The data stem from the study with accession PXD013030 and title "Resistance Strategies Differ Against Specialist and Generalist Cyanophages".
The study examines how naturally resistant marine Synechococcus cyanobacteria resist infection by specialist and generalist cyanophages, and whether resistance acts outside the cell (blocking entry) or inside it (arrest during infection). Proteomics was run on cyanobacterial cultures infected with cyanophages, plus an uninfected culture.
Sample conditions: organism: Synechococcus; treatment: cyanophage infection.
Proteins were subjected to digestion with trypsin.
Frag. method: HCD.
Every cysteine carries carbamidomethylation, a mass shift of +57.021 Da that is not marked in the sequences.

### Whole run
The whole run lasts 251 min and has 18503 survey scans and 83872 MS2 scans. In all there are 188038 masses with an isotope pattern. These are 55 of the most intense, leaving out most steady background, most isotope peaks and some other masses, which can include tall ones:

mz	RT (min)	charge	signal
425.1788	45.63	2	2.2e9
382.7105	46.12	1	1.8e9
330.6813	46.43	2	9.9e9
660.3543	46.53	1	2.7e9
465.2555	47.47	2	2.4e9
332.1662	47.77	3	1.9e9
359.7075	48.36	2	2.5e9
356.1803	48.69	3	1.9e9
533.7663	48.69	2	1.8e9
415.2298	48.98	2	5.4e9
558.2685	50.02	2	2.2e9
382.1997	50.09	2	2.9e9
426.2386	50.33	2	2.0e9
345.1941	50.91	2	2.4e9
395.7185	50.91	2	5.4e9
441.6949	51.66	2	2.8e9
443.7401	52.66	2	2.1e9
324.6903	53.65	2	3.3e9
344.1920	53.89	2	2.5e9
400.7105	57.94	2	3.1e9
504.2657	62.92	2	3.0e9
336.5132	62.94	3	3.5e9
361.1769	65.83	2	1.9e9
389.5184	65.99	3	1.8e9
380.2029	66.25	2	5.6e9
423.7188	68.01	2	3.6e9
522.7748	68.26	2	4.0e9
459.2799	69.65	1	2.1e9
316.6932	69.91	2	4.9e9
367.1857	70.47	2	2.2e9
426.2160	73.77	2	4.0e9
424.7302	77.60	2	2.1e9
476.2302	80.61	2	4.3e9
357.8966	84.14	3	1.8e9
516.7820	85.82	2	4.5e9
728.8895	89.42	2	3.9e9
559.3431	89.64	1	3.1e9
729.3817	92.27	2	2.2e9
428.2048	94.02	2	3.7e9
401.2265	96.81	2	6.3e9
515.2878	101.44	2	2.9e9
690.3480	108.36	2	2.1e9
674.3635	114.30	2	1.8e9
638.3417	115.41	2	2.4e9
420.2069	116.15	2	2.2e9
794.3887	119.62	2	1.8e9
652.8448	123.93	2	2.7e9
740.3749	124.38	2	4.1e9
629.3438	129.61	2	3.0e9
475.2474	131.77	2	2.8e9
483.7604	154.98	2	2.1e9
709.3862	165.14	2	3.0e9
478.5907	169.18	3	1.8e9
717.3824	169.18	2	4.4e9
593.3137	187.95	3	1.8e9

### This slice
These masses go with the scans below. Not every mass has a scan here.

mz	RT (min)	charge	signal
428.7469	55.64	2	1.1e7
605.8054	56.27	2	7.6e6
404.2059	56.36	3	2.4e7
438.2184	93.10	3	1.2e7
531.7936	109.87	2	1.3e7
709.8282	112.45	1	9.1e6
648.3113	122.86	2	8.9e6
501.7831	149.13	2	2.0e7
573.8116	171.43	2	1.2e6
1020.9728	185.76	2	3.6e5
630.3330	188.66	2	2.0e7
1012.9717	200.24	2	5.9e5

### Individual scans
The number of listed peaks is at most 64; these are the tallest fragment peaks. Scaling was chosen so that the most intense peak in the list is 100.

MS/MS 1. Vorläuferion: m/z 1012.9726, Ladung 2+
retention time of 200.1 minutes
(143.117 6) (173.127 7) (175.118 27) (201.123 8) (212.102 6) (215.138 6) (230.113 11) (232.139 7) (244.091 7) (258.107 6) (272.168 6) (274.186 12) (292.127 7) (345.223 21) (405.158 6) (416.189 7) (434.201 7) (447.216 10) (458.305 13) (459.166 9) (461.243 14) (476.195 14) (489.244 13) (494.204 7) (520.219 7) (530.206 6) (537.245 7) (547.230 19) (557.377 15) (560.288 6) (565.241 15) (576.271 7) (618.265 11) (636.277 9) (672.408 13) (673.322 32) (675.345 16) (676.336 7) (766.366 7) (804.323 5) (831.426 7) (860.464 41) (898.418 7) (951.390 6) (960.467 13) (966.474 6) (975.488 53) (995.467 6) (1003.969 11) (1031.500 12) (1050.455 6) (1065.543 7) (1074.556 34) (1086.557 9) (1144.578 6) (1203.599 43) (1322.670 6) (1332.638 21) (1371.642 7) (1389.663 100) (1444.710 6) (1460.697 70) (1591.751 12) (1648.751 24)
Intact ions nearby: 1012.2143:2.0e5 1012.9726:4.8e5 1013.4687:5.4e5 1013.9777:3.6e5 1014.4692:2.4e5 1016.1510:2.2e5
Candidate sequences:
- AASFGMAGEEVDGMDVLAVR, confident, 99%
Fragment annotation: 175.118 = y1; 274.186 = y2; 345.223 = y3; 458.305 = y4; 557.377 = y5; 672.408 = y6; 860.464 = y8; 975.488 = y9; 1074.556 = y10; 1203.599 = y11; 1332.638 = y12; 1389.663 = y13; 1460.697 = y14; 1591.751 = y15; 1648.751 = y16; 898.418 = y17^2; 230.113 = b3; 434.201 = b5; 565.241 = b6; 636.277 = b7; 951.390 = b10; 1050.455 = b11; 1371.642 = y13-18; 212.102 = b3-18; 416.189 = b5-18; 547.230 = b6-18; 618.265 = b7-18; 804.323 = b9-18; 537.245 = a6; 1003.969 = parent-18^2; 258.107 = int. AGE; 292.127 = int. SFG

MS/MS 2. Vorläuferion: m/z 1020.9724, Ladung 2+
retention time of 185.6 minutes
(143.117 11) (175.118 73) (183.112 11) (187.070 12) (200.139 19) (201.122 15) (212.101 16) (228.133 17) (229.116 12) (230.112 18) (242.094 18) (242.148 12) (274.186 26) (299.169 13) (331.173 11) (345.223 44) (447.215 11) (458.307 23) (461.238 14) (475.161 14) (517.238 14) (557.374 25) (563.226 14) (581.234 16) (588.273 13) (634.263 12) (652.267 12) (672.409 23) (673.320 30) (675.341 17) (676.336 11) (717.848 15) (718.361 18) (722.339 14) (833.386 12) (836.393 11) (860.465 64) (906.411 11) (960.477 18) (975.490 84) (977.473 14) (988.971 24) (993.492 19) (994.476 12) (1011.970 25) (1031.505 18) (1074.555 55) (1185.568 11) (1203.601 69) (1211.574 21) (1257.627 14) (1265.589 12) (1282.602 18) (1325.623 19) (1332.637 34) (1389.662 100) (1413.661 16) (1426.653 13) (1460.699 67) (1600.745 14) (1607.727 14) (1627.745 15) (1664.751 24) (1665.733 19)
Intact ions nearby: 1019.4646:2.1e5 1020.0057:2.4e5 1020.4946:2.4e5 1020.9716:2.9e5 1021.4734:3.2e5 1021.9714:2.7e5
Relative to scan 1, the neutral mass is about 16.00 Da heavier. The peaks in common include that scan's y6, y8, y9, y10, y11, y12, y13 and y14. Moved by the same mass, divided by the ion's charge: scan 1's b6 to 581.234, b7 to 652.267, y15 to 1607.727, y16 to 1664.751, y17^2 to 906.411.
Candidate sequences:
- AASFGM(ox)AGEEVDGMDVLAVR, confident, 99%
Fragment annotation: 175.118 = y1; 274.186 = y2; 345.223 = y3; 458.307 = y4; 557.374 = y5; 672.409 = y6; 860.465 = y8; 975.490 = y9; 1074.555 = y10; 1203.601 = y11; 1332.637 = y12; 1389.662 = y13; 1460.699 = y14; 1607.727 = y15; 1664.751 = y16; 906.411 = y17^2; 230.112 = b3; 581.234 = b6; 652.267 = b7; 722.339 = y14-17^2; 212.101 = b3-18; 517.238 = b6-64; 563.226 = b6-18; 588.273 = b7-64; 634.263 = b7-18; 988.971 = parent-64^2; 1011.970 = parent-18^2; 187.070 = int. GE; 201.122 = int. EV-28; 229.116 = int. EV

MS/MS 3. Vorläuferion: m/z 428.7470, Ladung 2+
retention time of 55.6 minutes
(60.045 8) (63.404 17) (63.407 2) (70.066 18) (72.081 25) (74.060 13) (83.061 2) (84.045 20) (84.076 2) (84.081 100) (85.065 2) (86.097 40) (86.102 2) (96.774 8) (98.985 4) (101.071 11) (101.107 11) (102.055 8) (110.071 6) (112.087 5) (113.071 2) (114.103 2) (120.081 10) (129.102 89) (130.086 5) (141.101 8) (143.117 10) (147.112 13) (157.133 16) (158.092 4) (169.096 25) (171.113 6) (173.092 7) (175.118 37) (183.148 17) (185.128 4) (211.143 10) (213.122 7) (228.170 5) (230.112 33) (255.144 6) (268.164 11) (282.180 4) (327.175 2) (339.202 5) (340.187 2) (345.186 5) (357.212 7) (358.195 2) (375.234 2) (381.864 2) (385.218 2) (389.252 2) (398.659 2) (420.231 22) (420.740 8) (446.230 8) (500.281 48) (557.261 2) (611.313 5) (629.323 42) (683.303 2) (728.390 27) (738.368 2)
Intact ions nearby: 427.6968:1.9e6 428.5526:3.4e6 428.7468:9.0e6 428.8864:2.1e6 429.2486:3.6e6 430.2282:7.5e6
Candidate sequences:
- KVEPLDR, probable, 95%
Fragment annotation: 175.118 = y1; 500.281 = y4; 629.323 = y5; 728.390 = y6; 228.170 = b2; 357.212 = b3; 158.092 = y1-17; 385.218 = y3-18; 611.313 = y5-18; 211.143 = b2-17; 339.202 = b3-18; 340.187 = b3-17; 101.107 = a1; 420.231 = parent-17^2; 70.066 = Imm-P; 72.081 = Imm-V; 84.045 = Imm-E-18; 84.081 = Imm-K-17; 86.097 = Imm-L/I; 102.055 = Imm-E; 112.087 = Imm-R-17

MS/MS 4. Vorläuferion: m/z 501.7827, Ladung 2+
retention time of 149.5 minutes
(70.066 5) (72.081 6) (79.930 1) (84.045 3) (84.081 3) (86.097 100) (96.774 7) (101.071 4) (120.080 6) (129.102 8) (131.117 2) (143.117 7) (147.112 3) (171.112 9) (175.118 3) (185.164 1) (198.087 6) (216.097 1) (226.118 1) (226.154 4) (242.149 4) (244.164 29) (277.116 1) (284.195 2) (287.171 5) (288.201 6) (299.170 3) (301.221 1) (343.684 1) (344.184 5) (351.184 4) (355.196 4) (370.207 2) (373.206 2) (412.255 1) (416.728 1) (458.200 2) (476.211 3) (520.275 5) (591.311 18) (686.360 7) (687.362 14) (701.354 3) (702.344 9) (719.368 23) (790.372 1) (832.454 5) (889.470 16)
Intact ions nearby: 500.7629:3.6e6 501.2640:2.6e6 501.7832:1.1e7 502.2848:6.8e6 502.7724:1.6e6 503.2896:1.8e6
Candidate sequences:
- LGIQAFEPK, confident, 99%
Fragment annotation: 147.112 = y1; 244.164 = y2; 373.206 = y3; 520.275 = y4; 591.311 = y5; 719.368 = y6; 832.454 = y7; 416.728 = y7^2; 889.470 = y8; 171.112 = b2; 284.195 = b3; 412.255 = b4; 129.102 = y1-18; 226.154 = y2-18; 355.196 = y3-18; 701.354 = y6-18; 702.344 = y6-17; 351.184 = y6-18^2; 143.117 = a2; 242.149 = int. IQ; 277.116 = int. FE; 299.170 = int. GIQ; 370.207 = int. GIQA; 476.211 = int. QAFE; 70.066 = Imm-P; 84.045 = Imm-E-18; 84.081 = Imm-K-17; 86.097 = Imm-L/I; 101.071 = Imm-Q; 120.080 = Imm-F

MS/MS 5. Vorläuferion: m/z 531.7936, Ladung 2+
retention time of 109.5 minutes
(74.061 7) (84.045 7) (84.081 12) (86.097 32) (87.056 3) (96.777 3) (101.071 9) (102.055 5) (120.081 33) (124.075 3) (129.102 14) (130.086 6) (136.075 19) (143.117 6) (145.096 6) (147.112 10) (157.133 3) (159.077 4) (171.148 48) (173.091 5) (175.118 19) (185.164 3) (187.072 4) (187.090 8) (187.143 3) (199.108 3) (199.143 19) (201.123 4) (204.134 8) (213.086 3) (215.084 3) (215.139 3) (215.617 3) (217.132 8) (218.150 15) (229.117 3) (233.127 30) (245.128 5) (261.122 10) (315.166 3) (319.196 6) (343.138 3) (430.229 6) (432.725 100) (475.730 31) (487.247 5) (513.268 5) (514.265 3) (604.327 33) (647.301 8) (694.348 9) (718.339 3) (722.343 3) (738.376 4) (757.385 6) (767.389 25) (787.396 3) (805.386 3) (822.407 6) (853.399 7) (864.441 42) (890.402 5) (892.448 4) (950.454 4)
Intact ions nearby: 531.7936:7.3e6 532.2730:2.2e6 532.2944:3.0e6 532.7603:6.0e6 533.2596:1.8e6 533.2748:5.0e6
Candidate sequences:
- VVPYGSLEAK, confident, 99%
Fragment annotation: 147.112 = y1; 218.150 = y2; 604.327 = y6; 767.389 = y7; 864.441 = y8; 432.725 = y8^2; 199.143 = b2; 129.102 = y1-18; 130.086 = y1-17; 201.123 = y2-17; 171.148 = a2; 233.127 = int. PY-28; 261.122 = int. PY; 647.301 = int. PYGSLE; 84.045 = Imm-E-18; 84.081 = Imm-K-17; 86.097 = Imm-L/I; 102.055 = Imm-E; 136.075 = Imm-Y

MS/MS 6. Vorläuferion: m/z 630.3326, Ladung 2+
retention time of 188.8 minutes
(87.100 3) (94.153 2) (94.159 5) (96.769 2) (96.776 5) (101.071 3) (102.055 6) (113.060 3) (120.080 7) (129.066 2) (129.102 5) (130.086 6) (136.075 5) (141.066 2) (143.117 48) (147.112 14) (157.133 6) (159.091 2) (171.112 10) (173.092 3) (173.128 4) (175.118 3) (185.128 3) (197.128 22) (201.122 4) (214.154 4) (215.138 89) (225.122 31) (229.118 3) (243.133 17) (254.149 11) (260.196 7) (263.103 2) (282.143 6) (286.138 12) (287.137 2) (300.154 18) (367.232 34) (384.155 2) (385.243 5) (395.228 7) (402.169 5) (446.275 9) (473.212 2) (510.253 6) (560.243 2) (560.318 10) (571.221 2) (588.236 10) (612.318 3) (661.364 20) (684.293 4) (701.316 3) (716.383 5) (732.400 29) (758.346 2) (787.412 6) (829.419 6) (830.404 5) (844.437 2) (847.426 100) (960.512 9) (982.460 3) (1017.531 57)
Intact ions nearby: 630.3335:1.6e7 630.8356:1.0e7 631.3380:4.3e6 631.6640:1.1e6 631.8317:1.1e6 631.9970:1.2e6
Candidate sequences:
- EIGVEFHTLSK, likely, 75%
- EIGVEFHTSLK, unlikely, 15%
These differ by one swap of neighbours.
Fragment annotation (first sequence): 147.112 = y1; 732.400 = y6; 960.512 = y8; 1017.531 = y9; 243.133 = b2; 300.154 = b3; 129.102 = y1-18; 130.086 = y1-17; 225.122 = b2-18; 282.143 = b3-18; 510.253 = b5-18; 102.055 = a1; 215.138 = a2; 143.117 = int. IG-28; 171.112 = int. IG; 173.128 = int. LS-28; 201.122 = int. LS; 229.118 = int. VE; 286.138 = int. GVE; 120.080 = Imm-F

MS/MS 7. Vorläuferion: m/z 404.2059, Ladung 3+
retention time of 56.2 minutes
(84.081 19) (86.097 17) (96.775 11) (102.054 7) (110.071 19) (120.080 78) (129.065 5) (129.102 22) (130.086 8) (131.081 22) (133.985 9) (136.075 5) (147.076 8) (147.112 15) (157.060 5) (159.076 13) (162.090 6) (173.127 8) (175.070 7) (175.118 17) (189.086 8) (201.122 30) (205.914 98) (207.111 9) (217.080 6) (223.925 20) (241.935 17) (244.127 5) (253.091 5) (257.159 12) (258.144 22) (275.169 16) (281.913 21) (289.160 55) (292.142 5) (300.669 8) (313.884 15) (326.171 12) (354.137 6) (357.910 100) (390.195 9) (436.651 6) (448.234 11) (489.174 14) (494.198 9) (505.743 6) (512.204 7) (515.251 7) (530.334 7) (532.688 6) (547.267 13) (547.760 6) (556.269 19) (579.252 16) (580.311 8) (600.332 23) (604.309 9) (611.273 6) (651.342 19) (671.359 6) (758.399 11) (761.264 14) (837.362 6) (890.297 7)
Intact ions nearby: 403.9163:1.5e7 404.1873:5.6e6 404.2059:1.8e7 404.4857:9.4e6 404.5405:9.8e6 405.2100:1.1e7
Candidate sequences:
- VTDHSAPLDQK, confident, 99%
Fragment annotation: 147.112 = y1; 275.169 = y2; 390.195 = y3; 600.332 = y5; 300.669 = y5^2; 758.399 = y7; 448.234 = y8^2; 505.743 = y9^2; 556.269 = y10^2; 201.122 = b2; 611.273 = b6; 129.102 = y1-18; 130.086 = y1-17; 257.159 = y2-18; 258.144 = y2-17; 547.267 = y10-18^2; 547.760 = y10-17^2; 173.127 = a2; 326.171 = int. PLD; 354.137 = int. TDH; 84.081 = Imm-K-17; 86.097 = Imm-L/I; 110.071 = Imm-H

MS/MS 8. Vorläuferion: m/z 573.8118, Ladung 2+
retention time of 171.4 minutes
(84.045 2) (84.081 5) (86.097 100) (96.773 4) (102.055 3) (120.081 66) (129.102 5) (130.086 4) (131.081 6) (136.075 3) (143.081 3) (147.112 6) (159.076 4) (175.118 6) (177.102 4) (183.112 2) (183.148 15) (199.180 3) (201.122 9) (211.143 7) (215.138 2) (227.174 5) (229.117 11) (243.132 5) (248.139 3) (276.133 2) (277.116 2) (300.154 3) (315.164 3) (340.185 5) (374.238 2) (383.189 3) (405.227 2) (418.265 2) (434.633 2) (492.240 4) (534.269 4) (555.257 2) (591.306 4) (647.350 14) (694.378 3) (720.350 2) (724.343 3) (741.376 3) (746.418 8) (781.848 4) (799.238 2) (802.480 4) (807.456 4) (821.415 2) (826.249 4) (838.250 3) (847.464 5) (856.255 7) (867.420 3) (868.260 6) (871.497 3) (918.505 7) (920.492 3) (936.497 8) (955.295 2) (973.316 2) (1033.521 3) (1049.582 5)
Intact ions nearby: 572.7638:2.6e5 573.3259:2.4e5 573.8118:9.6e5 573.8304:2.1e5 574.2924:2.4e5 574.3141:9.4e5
Candidate sequences:
- LDATVLEVMR, confident, 99%
Fragment annotation: 175.118 = y1; 405.227 = y3; 534.269 = y4; 647.350 = y5; 746.418 = y6; 847.464 = y7; 918.505 = y8; 1033.521 = y9; 229.117 = b2; 300.154 = b3; 383.189 = b4-18; 201.122 = a2; 215.138 = int. LE-28; 243.132 = int. LE; 84.045 = Imm-E-18; 86.097 = Imm-L/I; 102.055 = Imm-E

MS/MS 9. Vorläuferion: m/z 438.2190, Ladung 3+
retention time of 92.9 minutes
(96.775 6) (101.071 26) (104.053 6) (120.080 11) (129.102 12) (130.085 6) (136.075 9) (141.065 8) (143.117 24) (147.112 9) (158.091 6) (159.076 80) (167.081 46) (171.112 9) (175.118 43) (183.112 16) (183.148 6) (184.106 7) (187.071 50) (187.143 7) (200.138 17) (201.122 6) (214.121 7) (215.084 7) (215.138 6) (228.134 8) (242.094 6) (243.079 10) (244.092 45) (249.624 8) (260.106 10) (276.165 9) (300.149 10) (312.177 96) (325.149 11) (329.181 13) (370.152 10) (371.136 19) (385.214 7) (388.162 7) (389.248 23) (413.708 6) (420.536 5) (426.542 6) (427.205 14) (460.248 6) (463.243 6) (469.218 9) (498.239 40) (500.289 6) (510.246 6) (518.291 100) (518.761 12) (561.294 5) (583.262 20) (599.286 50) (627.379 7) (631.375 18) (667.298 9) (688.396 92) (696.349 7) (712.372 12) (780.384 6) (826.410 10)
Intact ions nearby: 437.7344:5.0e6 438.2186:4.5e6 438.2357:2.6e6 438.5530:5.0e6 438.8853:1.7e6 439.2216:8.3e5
Candidate sequences:
- QMQVNLTADHR, confident, 99%
Fragment annotation: 175.118 = y1; 312.177 = y2; 427.205 = y3; 498.239 = y4; 249.624 = y4^2; 599.286 = y5; 300.149 = y5^2; 712.372 = y6; 826.410 = y7; 413.708 = y7^2; 463.243 = y8^2; 260.106 = b2; 388.162 = b3; 158.091 = y1-17; 518.761 = y9-17^2; 242.094 = b2-18; 243.079 = b2-17; 370.152 = b3-18; 371.136 = b3-17; 469.218 = b4-18; 583.262 = b5-18; 696.349 = b6-18; 101.071 = a1; 329.181 = int. NLT; 104.053 = Imm-M

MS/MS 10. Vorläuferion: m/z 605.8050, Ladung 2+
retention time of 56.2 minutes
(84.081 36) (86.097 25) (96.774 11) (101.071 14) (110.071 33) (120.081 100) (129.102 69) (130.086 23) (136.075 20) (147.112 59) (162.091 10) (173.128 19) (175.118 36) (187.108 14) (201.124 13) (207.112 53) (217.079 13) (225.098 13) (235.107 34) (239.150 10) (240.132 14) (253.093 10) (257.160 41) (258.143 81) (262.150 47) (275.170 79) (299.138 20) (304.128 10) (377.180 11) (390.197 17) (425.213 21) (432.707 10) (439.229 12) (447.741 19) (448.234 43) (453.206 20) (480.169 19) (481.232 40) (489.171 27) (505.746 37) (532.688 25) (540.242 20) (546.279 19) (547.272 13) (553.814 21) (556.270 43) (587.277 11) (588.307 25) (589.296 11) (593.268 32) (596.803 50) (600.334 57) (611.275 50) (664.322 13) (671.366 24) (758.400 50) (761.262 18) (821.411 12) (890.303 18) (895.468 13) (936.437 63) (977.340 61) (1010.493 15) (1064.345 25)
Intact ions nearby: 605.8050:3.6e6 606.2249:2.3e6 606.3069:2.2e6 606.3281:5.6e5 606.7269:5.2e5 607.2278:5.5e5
The same neutral mass as scan 7, at another charge and at about the same time. Shared peaks include scan 7's y1, y2, y3, y5, y7, y8^2, y9^2 and y10^2.
Candidate sequences:
- VTDHSAPLDQK, confident, 99%
Fragment annotation: 147.112 = y1; 275.170 = y2; 390.197 = y3; 600.334 = y5; 671.366 = y6; 758.400 = y7; 448.234 = y8^2; 1010.493 = y9; 505.746 = y9^2; 556.270 = y10^2; 201.124 = b2; 453.206 = b4; 540.242 = b5; 611.275 = b6; 821.411 = b8; 936.437 = b9; 129.102 = y1-18; 130.086 = y1-17; 257.160 = y2-18; 258.143 = y2-17; 439.229 = y8-18^2; 593.268 = b6-18; 173.128 = a2; 425.213 = a4; 596.803 = parent-18^2; 217.079 = int. TD; 225.098 = int. HS; 253.093 = int. DH; 84.081 = Imm-K-17; 86.097 = Imm-L/I; 101.071 = Imm-Q; 110.071 = Imm-H

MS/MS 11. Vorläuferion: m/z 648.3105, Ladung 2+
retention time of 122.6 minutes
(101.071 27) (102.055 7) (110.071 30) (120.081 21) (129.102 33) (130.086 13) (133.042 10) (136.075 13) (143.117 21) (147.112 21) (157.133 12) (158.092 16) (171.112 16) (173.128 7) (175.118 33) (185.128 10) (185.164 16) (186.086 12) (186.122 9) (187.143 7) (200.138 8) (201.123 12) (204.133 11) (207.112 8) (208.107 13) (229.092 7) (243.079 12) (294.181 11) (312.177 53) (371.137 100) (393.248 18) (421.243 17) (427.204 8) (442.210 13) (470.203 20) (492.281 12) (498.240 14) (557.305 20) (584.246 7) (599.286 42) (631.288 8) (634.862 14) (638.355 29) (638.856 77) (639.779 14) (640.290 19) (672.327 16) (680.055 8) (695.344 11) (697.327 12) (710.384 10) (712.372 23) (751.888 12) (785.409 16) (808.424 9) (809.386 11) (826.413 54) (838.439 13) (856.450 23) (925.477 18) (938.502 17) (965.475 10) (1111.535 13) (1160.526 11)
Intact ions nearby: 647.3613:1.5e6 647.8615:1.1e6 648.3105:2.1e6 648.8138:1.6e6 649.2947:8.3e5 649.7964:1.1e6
Against scan 9, this peptide measures about 17.03 Da lighter. The peaks in common include that scan's y1, y2, y3, y4, y5, y6 and y7. Moved by the same mass: that scan's b2 to 243.079, b3 to 371.137.
Candidate sequences:
- (pyro)-QMQVNLTADHR, confident, 99%
Fragment annotation: 175.118 = y1; 312.177 = y2; 427.204 = y3; 498.240 = y4; 599.286 = y5; 712.372 = y6; 826.413 = y7; 925.477 = y8; 243.079 = b2; 371.137 = b3; 470.203 = b4; 584.246 = b5; 697.327 = b6; 158.092 = y1-17; 695.344 = y6-17; 809.386 = y7-17; 442.210 = a4; 101.071 = Imm-Q; 110.071 = Imm-H
Likely co-fragmented peptide: QPLVAIDGPAGAGK (2+), giving 147.112 = y1; 204.133 = y2; 557.305 = y7; 672.327 = y8; 785.409 = y9; 856.450 = y10

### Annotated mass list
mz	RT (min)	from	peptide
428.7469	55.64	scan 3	KVEPLDR
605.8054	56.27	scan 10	VTDHSAPLDQK
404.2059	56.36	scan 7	VTDHSAPLDQK
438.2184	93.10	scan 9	QMQVNLTADHR
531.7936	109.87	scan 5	VVPYGSLEAK
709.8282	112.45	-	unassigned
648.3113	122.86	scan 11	(pyro)-QMQVNLTADHR
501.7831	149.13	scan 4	LGIQAFEPK
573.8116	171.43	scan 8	LDATVLEVMR
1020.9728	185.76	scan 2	AASFGM(ox)AGEEVDGMDVLAVR
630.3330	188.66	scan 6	EIGVEFHTLSK (uncertain)
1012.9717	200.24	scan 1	AASFGMAGEEVDGMDVLAVR